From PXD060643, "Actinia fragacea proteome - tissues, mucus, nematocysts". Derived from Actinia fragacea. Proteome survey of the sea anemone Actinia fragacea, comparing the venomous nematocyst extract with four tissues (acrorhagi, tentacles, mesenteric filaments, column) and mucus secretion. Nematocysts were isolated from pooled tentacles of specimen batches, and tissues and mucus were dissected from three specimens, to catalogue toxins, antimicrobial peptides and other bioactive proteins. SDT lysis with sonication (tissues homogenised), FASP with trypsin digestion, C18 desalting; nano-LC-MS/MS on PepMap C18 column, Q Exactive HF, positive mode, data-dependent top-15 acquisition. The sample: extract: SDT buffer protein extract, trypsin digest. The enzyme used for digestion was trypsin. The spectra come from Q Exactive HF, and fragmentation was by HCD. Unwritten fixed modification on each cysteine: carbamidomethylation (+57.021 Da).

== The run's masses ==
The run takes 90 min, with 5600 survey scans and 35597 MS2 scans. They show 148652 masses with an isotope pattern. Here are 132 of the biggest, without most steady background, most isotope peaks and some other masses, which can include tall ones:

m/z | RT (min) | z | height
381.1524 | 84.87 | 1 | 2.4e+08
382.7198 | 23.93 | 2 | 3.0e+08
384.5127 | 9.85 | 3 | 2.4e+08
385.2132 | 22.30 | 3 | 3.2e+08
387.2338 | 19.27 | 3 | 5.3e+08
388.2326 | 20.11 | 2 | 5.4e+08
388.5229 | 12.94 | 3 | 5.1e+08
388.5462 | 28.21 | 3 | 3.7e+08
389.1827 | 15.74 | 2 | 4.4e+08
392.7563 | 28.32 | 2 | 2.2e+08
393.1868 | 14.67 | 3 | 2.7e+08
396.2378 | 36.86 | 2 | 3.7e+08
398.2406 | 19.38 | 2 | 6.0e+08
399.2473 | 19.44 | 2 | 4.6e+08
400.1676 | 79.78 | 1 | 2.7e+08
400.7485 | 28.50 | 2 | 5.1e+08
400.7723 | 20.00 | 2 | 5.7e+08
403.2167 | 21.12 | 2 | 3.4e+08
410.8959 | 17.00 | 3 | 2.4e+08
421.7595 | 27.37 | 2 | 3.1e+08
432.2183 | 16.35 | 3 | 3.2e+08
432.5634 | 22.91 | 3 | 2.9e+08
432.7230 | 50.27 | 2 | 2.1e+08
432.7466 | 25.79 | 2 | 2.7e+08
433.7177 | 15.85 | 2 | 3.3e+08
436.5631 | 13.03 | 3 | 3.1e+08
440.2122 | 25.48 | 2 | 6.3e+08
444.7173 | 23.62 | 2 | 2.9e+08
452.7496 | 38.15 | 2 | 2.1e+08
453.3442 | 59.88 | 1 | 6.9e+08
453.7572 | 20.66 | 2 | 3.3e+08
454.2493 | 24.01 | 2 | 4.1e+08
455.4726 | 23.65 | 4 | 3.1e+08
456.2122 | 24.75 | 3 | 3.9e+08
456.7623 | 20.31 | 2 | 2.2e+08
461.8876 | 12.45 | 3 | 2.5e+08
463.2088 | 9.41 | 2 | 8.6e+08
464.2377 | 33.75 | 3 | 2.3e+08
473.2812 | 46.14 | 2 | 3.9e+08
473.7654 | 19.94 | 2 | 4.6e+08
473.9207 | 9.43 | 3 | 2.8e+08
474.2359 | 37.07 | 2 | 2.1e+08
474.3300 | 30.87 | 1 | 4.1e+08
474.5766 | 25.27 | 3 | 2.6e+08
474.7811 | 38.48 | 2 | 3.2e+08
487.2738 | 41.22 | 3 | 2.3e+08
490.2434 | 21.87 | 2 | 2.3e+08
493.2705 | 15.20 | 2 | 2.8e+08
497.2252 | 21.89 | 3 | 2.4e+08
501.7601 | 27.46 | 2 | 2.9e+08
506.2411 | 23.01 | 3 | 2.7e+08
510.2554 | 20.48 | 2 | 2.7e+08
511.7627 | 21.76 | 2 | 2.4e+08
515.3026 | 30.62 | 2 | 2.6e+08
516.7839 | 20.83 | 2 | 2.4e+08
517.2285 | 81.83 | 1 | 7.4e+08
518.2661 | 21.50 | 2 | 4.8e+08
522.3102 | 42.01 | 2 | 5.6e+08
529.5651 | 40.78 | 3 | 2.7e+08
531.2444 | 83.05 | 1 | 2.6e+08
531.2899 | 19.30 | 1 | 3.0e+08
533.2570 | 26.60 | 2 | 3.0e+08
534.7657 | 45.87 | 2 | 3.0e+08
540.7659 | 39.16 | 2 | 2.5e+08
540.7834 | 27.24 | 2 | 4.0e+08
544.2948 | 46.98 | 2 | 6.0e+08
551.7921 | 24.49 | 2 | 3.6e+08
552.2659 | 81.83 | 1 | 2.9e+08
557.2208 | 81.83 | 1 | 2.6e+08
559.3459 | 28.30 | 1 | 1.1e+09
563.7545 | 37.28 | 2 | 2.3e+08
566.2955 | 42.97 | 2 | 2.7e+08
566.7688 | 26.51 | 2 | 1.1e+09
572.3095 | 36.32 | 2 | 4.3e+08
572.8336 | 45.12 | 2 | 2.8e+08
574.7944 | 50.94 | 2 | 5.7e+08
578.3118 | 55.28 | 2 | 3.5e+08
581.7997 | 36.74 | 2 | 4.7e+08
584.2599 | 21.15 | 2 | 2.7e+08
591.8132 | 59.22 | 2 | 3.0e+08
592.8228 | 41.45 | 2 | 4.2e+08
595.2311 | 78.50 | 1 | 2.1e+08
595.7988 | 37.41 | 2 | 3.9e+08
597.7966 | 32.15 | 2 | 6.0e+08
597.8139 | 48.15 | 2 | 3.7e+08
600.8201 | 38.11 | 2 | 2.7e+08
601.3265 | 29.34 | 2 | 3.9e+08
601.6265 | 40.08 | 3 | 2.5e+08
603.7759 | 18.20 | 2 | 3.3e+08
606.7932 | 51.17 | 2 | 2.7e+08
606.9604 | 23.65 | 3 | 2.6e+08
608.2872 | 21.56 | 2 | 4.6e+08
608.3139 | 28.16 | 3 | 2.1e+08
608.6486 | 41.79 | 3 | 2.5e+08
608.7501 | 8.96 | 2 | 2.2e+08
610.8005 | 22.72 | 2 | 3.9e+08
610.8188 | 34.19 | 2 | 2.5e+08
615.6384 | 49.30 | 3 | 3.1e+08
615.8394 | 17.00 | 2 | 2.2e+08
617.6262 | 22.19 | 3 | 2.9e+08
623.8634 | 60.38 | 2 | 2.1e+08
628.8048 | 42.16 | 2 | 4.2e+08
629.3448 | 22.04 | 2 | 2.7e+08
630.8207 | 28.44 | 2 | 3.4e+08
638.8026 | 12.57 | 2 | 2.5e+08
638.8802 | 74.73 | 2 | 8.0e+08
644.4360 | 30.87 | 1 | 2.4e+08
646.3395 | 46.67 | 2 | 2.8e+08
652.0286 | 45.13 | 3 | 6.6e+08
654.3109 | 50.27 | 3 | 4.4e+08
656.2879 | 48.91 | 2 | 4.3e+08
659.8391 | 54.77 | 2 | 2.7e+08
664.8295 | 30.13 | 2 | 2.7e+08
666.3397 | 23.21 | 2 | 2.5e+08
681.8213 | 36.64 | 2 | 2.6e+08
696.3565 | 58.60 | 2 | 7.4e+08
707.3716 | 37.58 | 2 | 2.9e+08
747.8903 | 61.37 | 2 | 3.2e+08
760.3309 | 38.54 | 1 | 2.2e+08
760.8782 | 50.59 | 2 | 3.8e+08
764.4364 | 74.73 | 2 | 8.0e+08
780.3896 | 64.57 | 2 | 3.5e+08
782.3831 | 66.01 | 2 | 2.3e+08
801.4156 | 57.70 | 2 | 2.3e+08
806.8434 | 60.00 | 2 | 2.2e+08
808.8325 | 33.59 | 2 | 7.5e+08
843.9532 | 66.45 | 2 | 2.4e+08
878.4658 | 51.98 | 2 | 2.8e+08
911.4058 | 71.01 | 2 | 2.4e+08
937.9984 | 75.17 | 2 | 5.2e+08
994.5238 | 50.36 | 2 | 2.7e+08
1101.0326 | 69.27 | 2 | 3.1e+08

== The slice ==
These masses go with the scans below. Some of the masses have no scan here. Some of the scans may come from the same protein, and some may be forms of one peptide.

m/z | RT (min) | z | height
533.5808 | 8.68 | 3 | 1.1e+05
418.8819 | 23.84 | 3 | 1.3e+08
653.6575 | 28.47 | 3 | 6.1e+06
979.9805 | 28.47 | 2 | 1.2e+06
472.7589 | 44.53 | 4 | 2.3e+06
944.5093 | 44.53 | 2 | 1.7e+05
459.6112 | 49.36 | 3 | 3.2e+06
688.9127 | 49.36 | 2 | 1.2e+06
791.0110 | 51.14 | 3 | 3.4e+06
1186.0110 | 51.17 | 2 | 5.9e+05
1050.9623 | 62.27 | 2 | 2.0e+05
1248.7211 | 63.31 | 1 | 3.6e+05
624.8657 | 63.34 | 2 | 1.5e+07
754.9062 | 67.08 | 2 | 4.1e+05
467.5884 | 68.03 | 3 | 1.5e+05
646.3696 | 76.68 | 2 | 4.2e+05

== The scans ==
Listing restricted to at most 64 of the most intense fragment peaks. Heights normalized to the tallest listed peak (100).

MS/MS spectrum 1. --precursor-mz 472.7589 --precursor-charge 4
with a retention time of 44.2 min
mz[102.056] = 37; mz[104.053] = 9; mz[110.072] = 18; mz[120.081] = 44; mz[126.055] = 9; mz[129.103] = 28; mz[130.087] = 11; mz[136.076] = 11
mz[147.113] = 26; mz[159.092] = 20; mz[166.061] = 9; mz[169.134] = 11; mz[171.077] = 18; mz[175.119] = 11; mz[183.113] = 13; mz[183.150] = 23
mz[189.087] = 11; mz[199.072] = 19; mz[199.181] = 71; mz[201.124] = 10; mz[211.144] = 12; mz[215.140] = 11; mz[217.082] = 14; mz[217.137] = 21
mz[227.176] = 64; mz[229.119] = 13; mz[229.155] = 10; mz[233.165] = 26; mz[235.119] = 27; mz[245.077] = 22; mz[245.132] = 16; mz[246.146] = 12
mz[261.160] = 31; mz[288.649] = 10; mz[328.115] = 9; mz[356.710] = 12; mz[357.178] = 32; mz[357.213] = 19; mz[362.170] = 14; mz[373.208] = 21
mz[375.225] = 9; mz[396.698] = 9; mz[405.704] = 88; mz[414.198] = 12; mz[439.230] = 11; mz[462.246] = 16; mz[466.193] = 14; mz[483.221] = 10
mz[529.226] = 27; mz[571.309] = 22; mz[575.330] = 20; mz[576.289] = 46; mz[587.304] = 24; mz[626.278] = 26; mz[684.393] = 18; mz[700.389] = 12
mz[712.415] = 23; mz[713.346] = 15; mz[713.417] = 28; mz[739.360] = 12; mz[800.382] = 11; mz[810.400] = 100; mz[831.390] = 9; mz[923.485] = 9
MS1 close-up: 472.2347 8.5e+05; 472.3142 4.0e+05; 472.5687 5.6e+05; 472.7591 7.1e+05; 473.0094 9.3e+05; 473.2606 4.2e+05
Fragment assignments: y6 (810.400), y6^2 (405.704), y4 (576.289), E immonium (102.056), y5^2 (357.178), b5 (529.226), b6 (626.278), y9^2 (575.330), H immonium (110.072), y7^2 (462.246), y5 (713.346), b7 (739.360), b4 (414.198), y3 (439.230), Y immonium (136.076), y1 (175.119), y4^2 (288.649), y7 (923.485), y6-H2O^2 (396.698)
Proposed sequence: IGNEDPILLIPHHYTR
How sure: 0.99
Protein: heme oxygenase (biliverdin-producing) (LOC116298139, A0A6P8I4I4, Actinia tenebrosa)

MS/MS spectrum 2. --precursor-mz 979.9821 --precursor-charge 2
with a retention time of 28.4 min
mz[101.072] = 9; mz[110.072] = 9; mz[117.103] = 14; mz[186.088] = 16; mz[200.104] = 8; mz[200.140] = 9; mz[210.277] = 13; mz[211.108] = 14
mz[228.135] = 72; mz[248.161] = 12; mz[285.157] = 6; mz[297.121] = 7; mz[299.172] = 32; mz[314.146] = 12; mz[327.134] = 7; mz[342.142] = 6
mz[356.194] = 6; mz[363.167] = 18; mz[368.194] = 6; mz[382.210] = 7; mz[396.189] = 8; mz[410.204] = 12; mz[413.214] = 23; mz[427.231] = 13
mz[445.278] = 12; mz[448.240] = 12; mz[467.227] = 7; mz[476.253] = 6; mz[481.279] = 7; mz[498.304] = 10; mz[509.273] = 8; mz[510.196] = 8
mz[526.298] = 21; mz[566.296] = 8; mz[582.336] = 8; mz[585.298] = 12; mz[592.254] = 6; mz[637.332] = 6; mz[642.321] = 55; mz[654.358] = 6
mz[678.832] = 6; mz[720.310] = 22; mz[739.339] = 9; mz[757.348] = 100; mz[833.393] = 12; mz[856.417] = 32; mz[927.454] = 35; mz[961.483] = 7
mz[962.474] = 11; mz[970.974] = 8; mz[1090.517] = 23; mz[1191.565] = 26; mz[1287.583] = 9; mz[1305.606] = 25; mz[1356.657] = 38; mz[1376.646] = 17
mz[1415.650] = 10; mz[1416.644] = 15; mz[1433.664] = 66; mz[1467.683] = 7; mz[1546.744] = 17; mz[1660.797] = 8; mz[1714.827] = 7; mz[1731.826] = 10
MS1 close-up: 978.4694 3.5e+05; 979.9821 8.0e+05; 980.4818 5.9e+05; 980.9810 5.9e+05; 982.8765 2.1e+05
Fragment assignments: y7 (757.348), b2 (228.135), y14 (1433.664), y6 (642.321), b14-H2O (1356.657), y9 (927.454), b3 (299.172), y8 (856.417), y11 (1191.565), y12 (1305.606), y10 (1090.517), b4 (413.214), b5 (526.298), y13 (1376.646), y15 (1546.744), int(AN) (186.088), y14-NH3 (1416.644), b2-NH3 (211.108), int(QANL) (427.231), y4 (448.240), int(QAN) (314.146), y2 (248.161), y5 (585.298), a5 (498.304), y17 (1731.826), y14-H2O (1415.650), a2 (200.140), H immonium (110.072), Q immonium (101.072), y7-H2O (739.339), prec-H2O^2 (970.974), b5-NH3 (509.273), int(QA) (200.104), b4-NH3 (396.189), y16 (1660.797), b6-NH3 (566.296), b7-NH3 (637.332), int(NLG) (285.157), b7 (654.358), int(ANLG) (356.194)
Proposed sequence: VQANLGANTYAVN[+0.9840]GHAETK
How sure: 0.99
Protein: Transcription factor BTF3 (LOC116303855, A0A6P8ISQ4, Actinia tenebrosa)

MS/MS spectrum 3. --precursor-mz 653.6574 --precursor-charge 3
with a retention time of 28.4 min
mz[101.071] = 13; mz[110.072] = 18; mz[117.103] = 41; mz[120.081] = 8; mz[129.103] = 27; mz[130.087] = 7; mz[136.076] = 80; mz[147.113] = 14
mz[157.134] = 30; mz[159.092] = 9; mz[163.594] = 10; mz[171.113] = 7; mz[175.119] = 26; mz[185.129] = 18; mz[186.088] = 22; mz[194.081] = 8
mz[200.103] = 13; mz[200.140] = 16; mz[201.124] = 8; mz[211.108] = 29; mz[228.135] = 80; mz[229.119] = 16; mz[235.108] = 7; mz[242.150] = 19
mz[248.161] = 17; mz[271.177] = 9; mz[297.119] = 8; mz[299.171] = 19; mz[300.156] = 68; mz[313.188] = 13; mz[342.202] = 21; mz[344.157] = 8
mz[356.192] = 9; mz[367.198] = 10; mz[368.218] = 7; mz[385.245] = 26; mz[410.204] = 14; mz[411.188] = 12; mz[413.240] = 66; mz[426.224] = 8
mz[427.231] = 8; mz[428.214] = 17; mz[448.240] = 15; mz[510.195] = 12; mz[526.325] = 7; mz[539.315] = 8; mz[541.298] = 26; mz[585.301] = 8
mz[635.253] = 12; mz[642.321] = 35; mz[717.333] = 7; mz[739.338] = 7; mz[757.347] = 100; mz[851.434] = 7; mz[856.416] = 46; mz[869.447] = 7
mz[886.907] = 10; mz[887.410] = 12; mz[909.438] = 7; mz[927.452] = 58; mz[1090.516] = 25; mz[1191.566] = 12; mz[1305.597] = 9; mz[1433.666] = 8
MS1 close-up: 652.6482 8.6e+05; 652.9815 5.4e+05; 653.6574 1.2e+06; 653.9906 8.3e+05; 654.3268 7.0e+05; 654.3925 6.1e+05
Same neutral mass as scan 2, at another charge and at about the same time. The peaks in common include that scan's y6, y7, y8, y9, y10, y11, y12 and y14.
Fragment assignments: y7 (757.347), b2 (228.135), Y immonium (136.076), y9 (927.452), y8 (856.416), y6 (642.321), b2-NH3 (211.108), y1-H2O (129.103), y10 (1090.516), int(AN) (186.088), b3 (299.171), int(LGA) (242.150), H immonium (110.072), y2 (248.161), a2 (200.140), y4 (448.240), y1 (147.113), Q immonium (101.071), int(QA) (200.103), y11 (1191.566), int(ANLG) (356.192), y12 (1305.597), a3 (271.177), y14 (1433.666), y5 (585.301), int(QANL) (427.231), int(GANT) (344.157), b9 (869.447), b9-H2O (851.434), y9-H2O (909.438), y1-NH3 (130.087), y14^2 (717.333), y7-H2O (739.338), int(YA) (235.108), int(LG) (171.113)
Proposed sequence: VQANLGANTYAVN[+0.9840]GHAETK
How sure: 0.99
Protein: Transcription factor BTF3 (LOC116303855, A0A6P8ISQ4, Actinia tenebrosa)

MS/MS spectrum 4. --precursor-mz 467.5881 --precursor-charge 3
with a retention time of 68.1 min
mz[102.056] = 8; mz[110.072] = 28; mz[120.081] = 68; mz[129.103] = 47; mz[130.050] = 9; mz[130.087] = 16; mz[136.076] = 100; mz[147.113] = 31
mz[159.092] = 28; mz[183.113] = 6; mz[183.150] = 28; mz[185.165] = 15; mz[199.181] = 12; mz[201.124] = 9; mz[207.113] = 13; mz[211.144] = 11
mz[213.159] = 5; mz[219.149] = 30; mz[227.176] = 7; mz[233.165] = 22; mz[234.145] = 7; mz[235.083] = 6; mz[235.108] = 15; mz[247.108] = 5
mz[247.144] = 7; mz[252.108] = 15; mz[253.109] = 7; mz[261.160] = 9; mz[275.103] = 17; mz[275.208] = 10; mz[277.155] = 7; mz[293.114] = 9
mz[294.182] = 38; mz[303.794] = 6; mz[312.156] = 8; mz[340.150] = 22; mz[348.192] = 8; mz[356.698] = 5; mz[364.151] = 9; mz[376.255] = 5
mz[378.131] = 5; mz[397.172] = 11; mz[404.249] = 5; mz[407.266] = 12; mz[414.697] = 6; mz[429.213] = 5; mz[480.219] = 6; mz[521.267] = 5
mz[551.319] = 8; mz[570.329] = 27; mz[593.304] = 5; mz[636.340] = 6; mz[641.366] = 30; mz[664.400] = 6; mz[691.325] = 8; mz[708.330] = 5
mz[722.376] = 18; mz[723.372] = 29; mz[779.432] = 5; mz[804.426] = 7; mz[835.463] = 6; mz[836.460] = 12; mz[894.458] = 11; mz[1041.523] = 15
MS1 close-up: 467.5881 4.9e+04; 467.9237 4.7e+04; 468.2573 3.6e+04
Fragment assignments: F immonium (120.081), y1-H2O (129.103), y1 (147.113), a2 (233.165), y1-NH3 (130.087), y8 (1041.523), y7 (894.458), y2 (275.208), b2 (261.160), E immonium (102.056), y4 (551.319), y5 (664.400), int(FDD) (378.131), y3 (404.249), y6 (779.432), y8^2 (521.267)
Proposed sequence: IFVFDDLFEKK
How sure: 0.99
Protein: Uncharacterized protein LOC116291411 (LOC116291411, A0A6P8HFA3, Actinia tenebrosa)

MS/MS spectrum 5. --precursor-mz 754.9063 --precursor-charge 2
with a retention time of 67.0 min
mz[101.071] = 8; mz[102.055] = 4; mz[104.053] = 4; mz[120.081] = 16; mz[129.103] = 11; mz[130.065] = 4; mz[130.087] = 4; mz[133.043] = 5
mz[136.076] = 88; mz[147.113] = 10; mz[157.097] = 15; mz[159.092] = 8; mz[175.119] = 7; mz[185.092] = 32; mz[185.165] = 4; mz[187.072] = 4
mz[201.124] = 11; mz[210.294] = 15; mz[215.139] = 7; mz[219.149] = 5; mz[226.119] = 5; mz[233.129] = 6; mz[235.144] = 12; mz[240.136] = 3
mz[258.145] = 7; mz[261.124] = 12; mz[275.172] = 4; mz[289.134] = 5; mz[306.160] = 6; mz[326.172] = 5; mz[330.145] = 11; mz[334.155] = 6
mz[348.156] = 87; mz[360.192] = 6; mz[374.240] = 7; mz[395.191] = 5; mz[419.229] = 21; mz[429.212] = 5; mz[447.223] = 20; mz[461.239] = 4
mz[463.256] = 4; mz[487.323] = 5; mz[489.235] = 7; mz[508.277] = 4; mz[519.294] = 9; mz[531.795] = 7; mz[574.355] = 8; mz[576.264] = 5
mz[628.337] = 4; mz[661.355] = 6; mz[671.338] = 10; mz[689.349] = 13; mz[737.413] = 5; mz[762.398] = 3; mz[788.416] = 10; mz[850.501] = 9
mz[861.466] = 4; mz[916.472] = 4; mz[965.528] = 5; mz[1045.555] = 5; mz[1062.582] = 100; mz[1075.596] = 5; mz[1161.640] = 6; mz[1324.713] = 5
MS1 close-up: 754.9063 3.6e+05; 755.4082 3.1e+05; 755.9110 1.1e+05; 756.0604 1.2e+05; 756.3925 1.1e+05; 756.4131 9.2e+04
Fragment assignments: y9 (1062.582), Y immonium (136.076), b3 (348.156), b2 (185.092), a4 (419.229), b4 (447.223), a2 (157.097), int(PDLYSL) (689.349), int(PY) (261.124), y1-H2O (129.103), b3-H2O (330.145), int(SL) (201.124), y1 (147.113), y7 (850.501), Q immonium (101.071), y5 (574.355), y9^2 (531.795), y2-NH3 (258.145), int(PDLY) (489.235), y3 (374.240), y10 (1161.640), int(PYV) (360.192), int(PY-CO) (233.129), y6 (737.413), y8 (965.528), int(PDL) (326.172), b4-H2O (429.212), y4 (487.323), y11 (1324.713), int(PDLYS) (576.264), y9-NH3 (1045.555), y1-NH3 (130.087), int(YSLV) (463.256), y2 (275.172)
Proposed sequence: SPYVPDLYSLVQK
How sure: 0.99
Protein: RING-type E3 ubiquitin transferase (LOC116307476, A0A6P8J6U5, Actinia tenebrosa)

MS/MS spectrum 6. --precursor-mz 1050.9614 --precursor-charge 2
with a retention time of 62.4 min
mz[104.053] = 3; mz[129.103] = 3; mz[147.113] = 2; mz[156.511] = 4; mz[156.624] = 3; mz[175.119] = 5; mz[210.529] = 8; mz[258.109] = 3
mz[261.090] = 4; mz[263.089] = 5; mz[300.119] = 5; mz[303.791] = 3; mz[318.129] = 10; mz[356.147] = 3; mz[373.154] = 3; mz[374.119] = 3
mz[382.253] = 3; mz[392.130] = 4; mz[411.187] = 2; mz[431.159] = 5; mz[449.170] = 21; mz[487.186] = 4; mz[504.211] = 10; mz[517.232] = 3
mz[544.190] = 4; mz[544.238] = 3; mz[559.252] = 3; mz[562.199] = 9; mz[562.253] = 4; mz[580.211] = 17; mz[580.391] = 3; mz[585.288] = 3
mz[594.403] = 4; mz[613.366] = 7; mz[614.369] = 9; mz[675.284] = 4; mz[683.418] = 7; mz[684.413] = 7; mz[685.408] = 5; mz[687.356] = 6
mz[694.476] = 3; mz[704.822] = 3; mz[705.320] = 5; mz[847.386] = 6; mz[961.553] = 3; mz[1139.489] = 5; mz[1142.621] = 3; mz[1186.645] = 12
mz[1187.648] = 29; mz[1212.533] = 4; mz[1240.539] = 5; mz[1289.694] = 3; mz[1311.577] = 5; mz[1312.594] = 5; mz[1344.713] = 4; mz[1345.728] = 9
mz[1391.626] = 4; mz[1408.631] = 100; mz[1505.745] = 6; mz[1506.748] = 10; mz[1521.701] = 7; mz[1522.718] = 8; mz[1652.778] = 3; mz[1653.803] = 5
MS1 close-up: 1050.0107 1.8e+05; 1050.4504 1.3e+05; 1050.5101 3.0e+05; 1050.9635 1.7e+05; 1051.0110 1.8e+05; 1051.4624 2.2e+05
Fragment assignments: y12 (1408.631), b4 (449.170), b5 (580.211), b3 (318.129), b5-H2O (562.199), y13+i (1522.718), y13 (1521.701), y7 (847.386), y6 (687.356), y12^2+i (705.320), b4-H2O (431.159), y1 (175.119), y11 (1311.577), b3-H2O (300.119), y10 (1240.539), y9 (1139.489), int(MM) (263.089), int(EM) (261.090), int(PATYE) (562.253), int(EMM) (392.130), b6-H2O (675.284), y12^2 (704.822), M immonium (104.053), int(EMM-H2O) (374.119)
Proposed sequence: STEMMIPATYECPAGWTR
How sure: 0.99
Protein: Short-chain collagen C4-like (LOC116290707, A0A6P8HM03, Actinia tenebrosa)

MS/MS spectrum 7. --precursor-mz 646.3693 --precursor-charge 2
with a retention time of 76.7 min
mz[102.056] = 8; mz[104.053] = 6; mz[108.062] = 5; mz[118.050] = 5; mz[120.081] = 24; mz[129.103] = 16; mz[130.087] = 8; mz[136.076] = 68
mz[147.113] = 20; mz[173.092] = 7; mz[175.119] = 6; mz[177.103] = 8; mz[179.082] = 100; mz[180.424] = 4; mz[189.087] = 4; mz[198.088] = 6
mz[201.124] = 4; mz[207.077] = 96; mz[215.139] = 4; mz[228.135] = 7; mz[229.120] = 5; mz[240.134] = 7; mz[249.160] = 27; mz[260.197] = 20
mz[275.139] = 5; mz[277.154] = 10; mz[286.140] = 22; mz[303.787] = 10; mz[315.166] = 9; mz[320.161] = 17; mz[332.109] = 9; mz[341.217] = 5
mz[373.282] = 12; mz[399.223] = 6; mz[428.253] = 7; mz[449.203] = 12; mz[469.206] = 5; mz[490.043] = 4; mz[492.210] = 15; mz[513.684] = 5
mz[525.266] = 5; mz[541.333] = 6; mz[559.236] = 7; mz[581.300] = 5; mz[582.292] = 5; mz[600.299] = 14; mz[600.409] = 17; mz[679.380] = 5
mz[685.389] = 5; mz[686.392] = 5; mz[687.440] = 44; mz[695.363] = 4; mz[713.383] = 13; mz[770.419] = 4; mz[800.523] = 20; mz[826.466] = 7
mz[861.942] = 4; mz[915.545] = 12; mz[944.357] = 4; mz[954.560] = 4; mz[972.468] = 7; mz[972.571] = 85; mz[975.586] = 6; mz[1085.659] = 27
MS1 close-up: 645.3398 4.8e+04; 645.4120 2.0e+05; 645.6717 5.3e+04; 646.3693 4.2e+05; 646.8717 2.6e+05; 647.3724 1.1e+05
Fragment assignments: a1 (179.082), b1 (207.077), y10 (972.571), Y immonium (136.076), y7 (687.440), y11 (1085.659), int(LGD) (286.140), y2 (260.197), y8 (800.523), y1 (147.113), y6 (600.409), b2 (320.161), y1-H2O (129.103), b4 (492.210), y3 (373.282), y9 (915.545), int(LSGG) (315.166), y1-NH3 (130.087), int(GGL) (228.135), int(LGDL) (399.223), int(DL) (229.120), int(GGLI) (341.217), y10-H2O (954.560), int(LS) (201.124)
Proposed sequence: [+43.0058]-YLGDLSGGLILK
How sure: 0.85
Other contenders: something else, probability 0.15
Protein: heme oxygenase (biliverdin-producing) (LOC116298139, A0A6P8I4I4, Actinia tenebrosa)

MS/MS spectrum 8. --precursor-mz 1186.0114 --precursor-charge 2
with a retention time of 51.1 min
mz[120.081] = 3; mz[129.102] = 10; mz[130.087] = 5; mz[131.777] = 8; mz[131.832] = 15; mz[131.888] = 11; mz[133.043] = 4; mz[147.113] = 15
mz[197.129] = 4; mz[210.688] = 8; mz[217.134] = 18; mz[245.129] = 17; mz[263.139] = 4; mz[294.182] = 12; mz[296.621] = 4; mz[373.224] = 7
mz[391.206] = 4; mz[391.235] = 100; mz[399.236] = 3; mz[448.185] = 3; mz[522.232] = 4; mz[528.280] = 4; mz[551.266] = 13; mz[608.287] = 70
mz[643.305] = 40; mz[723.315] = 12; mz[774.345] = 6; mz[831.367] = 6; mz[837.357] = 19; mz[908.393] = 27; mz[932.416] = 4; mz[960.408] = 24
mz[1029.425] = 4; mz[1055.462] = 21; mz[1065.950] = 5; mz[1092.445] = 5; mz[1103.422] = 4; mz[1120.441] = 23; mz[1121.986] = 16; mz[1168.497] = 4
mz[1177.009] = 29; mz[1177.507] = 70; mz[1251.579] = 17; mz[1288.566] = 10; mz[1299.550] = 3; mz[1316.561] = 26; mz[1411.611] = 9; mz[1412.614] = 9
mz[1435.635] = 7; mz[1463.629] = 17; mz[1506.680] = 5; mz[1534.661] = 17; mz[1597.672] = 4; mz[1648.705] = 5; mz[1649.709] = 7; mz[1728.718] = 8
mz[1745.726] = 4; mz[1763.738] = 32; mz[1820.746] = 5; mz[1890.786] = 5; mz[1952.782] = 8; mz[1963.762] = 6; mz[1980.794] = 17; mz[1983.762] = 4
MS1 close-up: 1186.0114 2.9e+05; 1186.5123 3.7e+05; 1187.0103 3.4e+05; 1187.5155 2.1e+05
Fragment assignments: y3 (391.235), prec-NH3^2 (1177.507), y5 (608.287), b5 (643.305), b15 (1763.738), prec-H2O^2 (1177.009), y8 (908.393), b11 (1316.561), b8 (960.408), b9 (1120.441), y9 (1055.462), y7 (837.357), int(PF-CO) (217.134), b17 (1980.794), int(PF) (245.129), y11 (1251.579), b12 (1463.629), b13 (1534.661), y1 (147.113), y4 (551.266), y2 (294.182), y6 (723.315), y1-H2O (129.102), a11 (1288.566), y12+i (1412.614), y12 (1411.611), y15 (1728.718), a17 (1952.782), y3-H2O (373.224), a12 (1435.635), b14+i (1649.709), b7 (831.367), b17-NH3 (1963.762), b6 (774.345), y1-NH3 (130.087), a13 (1506.680), a9 (1092.445), b16 (1820.746), b14 (1648.705), b15-H2O (1745.726), b9-NH3 (1103.422), a8 (932.416), b4 (528.280), y14 (1597.672), int(PV) (197.129), C(cam) immonium (133.043), b3 (399.236), F immonium (120.081), int(FAND) (448.185)
Proposed sequence: ELREDMGECPVFANDGCPFK
How sure: 0.98
Protein: heme oxygenase (biliverdin-producing) (LOC116298139, A0A6P8I4I4, Actinia tenebrosa)

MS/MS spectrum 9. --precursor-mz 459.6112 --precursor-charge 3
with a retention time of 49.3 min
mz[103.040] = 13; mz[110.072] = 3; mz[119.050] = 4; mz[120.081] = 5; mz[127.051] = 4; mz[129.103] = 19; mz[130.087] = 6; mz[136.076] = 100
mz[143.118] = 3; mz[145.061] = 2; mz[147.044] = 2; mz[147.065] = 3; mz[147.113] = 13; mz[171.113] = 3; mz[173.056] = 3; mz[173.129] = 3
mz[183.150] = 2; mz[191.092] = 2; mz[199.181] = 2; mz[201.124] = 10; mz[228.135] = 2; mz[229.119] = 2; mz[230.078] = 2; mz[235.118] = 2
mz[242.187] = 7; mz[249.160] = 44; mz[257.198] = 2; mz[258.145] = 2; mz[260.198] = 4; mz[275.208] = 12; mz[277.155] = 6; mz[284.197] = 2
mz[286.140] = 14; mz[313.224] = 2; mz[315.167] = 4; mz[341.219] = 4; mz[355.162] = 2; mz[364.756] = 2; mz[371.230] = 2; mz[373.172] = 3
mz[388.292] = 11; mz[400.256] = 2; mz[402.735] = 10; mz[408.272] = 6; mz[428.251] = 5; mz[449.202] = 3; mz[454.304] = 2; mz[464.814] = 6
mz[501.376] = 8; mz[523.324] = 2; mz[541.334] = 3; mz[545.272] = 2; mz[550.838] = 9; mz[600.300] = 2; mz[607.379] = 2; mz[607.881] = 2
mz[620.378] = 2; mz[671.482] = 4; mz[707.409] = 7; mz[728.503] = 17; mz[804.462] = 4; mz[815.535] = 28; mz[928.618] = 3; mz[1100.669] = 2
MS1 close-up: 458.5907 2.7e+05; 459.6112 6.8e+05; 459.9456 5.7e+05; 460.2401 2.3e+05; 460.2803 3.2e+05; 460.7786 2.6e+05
Fragment assignments: Y immonium (136.076), a2 (249.160), y8 (815.535), y1-H2O (129.103), y7 (728.503), int(LGD) (286.140), y1 (147.113), y2 (275.208), y3 (388.292), int(LS) (201.124), y11^2 (550.838), y4 (501.376), int(LK) (242.187), b2 (277.155), y1-NH3 (130.087), y8^2 (408.272), y9^2 (464.814), int(GGLI) (341.219), y6 (671.482), int(LSGG) (315.167), int(SG-H2O) (127.051), int(GD) (173.056), y9 (928.618), b4 (449.202), int(LG-CO) (143.118), int(LS-CO) (173.129), int(GDLS) (373.172), int(LG) (171.113), int(GGL) (228.135), y12^2+i (607.881), y2-H2O (257.198), int(LSG) (258.145), y12^2 (607.379), y11 (1100.669), int(SG) (145.061), int(GLI) (284.197), int(DL) (229.119), y7^2 (364.756)
Proposed sequence: YLGDLSGGLILKK
How sure: 0.99
Protein: heme oxygenase (biliverdin-producing) (LOC116298139, A0A6P8I4I4, Actinia tenebrosa)

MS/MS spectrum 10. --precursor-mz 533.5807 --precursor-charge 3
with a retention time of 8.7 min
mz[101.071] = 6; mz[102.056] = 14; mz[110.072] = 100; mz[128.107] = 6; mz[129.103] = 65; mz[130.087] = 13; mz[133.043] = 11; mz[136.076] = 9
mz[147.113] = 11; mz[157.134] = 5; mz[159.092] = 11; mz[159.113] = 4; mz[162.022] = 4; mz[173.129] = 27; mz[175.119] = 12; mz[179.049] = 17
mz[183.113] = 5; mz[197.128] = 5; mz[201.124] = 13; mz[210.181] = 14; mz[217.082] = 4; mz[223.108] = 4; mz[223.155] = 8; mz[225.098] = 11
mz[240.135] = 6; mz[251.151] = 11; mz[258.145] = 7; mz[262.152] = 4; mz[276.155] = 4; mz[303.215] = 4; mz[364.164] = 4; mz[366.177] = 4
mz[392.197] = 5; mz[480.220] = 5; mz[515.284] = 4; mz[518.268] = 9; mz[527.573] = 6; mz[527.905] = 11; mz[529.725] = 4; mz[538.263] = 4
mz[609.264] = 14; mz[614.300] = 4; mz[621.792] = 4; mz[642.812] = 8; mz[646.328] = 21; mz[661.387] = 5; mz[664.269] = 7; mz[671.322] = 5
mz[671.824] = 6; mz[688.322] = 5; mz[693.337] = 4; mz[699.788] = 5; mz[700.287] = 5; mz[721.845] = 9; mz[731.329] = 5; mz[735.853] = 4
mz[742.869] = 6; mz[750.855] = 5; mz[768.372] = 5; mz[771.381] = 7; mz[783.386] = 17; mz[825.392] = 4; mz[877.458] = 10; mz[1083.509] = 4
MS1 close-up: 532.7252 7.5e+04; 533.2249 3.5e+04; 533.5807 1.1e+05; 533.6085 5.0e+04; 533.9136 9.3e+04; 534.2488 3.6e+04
Fragment assignments: H immonium (110.072), y5 (646.328), y6 (783.386), y1 (175.119), W immonium (159.092), prec-NH3^3 (527.905), b2 (225.098), y4 (518.268), Y immonium (136.076), Q immonium (101.071), prec-H2O^3 (527.573), y11^2 (731.329), y6^2 (392.197), y8 (1083.509), y2 (262.152)
Proposed sequence: HSYQNWHQQQSR
How sure: 0.95
Protein: N-acetylglucosamine-1-phosphotransferase subunits alpha/beta (LOC116287560, A0A6P8H127, Actinia tenebrosa)

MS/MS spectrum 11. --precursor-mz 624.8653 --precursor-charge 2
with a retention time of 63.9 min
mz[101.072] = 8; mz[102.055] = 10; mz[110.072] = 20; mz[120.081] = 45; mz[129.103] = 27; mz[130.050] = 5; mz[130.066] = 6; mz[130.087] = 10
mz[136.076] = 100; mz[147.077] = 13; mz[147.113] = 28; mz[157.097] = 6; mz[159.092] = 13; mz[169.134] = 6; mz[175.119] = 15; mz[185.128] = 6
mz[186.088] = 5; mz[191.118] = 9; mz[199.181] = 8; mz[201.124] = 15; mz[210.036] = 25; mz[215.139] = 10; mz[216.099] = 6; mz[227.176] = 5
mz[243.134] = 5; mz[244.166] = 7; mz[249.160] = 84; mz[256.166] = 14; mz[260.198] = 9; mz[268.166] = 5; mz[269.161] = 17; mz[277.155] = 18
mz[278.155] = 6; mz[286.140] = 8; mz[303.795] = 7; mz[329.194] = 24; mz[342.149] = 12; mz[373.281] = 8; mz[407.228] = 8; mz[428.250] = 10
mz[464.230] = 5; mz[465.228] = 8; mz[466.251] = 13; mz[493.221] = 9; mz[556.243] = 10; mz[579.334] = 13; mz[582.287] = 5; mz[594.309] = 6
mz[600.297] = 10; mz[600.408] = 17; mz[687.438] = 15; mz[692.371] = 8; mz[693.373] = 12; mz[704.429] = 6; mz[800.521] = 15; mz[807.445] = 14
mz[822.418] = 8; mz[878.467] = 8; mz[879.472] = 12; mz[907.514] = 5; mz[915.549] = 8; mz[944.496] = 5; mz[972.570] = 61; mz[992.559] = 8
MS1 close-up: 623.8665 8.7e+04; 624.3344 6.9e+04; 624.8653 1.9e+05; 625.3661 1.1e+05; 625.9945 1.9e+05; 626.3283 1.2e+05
Compared with scan 7, the neutral mass is about 43.01 Da lighter. The peaks in common include scan 7's y1, y2, y3, y6, y7, y8, y9 and y10. Moved by the same mass: that scan's b2 to 277.155.
Fragment assignments: Y immonium (136.076), a2 (249.160), y10 (972.570), y1 (147.113), y1-H2O (129.103), b2 (277.155), y6 (600.408), y7 (687.438), int(LS) (201.124), y8 (800.521), y1-NH3 (130.087), y2 (260.198), y3 (373.281), int(LGD) (286.140), int(LI-CO) (199.181), y9 (915.549), int(LI) (227.176)
Proposed sequence: YLGDLSGGLILK
How sure: 0.99
Protein: heme oxygenase (biliverdin-producing) (LOC116298139, A0A6P8I4I4, Actinia tenebrosa)

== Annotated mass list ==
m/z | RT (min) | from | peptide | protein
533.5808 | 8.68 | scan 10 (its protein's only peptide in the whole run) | HSYQNWHQQQSR | N-acetylglucosamine-1-phosphotransferase subunits alpha/beta (A0A6P8H127) (rests on one peptide)
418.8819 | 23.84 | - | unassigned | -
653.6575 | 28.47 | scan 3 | VQANLGANTYAVN[+0.9840]GHAETK | Transcription factor BTF3 (A0A6P8ISQ4)
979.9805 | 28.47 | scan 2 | VQANLGANTYAVN[+0.9840]GHAETK | Transcription factor BTF3 (A0A6P8ISQ4)
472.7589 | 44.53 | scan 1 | IGNEDPILLIPHHYTR | heme oxygenase (biliverdin-producing) (A0A6P8I4I4)
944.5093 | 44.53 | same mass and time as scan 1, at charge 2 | IGNEDPILLIPHHYTR | heme oxygenase (biliverdin-producing) (A0A6P8I4I4)
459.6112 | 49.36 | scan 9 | YLGDLSGGLILKK | heme oxygenase (biliverdin-producing) (A0A6P8I4I4)
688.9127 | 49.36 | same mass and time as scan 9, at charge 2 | YLGDLSGGLILKK | heme oxygenase (biliverdin-producing) (A0A6P8I4I4)
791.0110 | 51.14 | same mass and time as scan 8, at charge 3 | ELREDMGECPVFANDGCPFK | heme oxygenase (biliverdin-producing) (A0A6P8I4I4)
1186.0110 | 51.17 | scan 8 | ELREDMGECPVFANDGCPFK | heme oxygenase (biliverdin-producing) (A0A6P8I4I4)
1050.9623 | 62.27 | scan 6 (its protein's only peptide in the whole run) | STEMMIPATYECPAGWTR | Short-chain collagen C4-like (A0A6P8HM03) (rests on one peptide)
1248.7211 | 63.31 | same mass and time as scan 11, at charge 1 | YLGDLSGGLILK | heme oxygenase (biliverdin-producing) (A0A6P8I4I4)
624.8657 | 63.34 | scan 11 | YLGDLSGGLILK | heme oxygenase (biliverdin-producing) (A0A6P8I4I4)
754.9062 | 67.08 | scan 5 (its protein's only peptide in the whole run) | SPYVPDLYSLVQK | RING-type E3 ubiquitin transferase (A0A6P8J6U5) (rests on one peptide)
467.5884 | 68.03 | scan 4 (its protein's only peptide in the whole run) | IFVFDDLFEKK | Uncharacterized protein LOC116291411 (A0A6P8HFA3) (rests on one peptide)
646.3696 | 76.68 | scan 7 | [+43.0058]-YLGDLSGGLILK | heme oxygenase (biliverdin-producing) (A0A6P8I4I4)

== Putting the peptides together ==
- Scans 1, 7, 8, 9 and 11: 4 peptides of heme oxygenase (biliverdin-producing) (LOC116298139, A0A6P8I4I4, Actinia tenebrosa). These scans cover residues 174-193 and 347-375 of its 530 residues.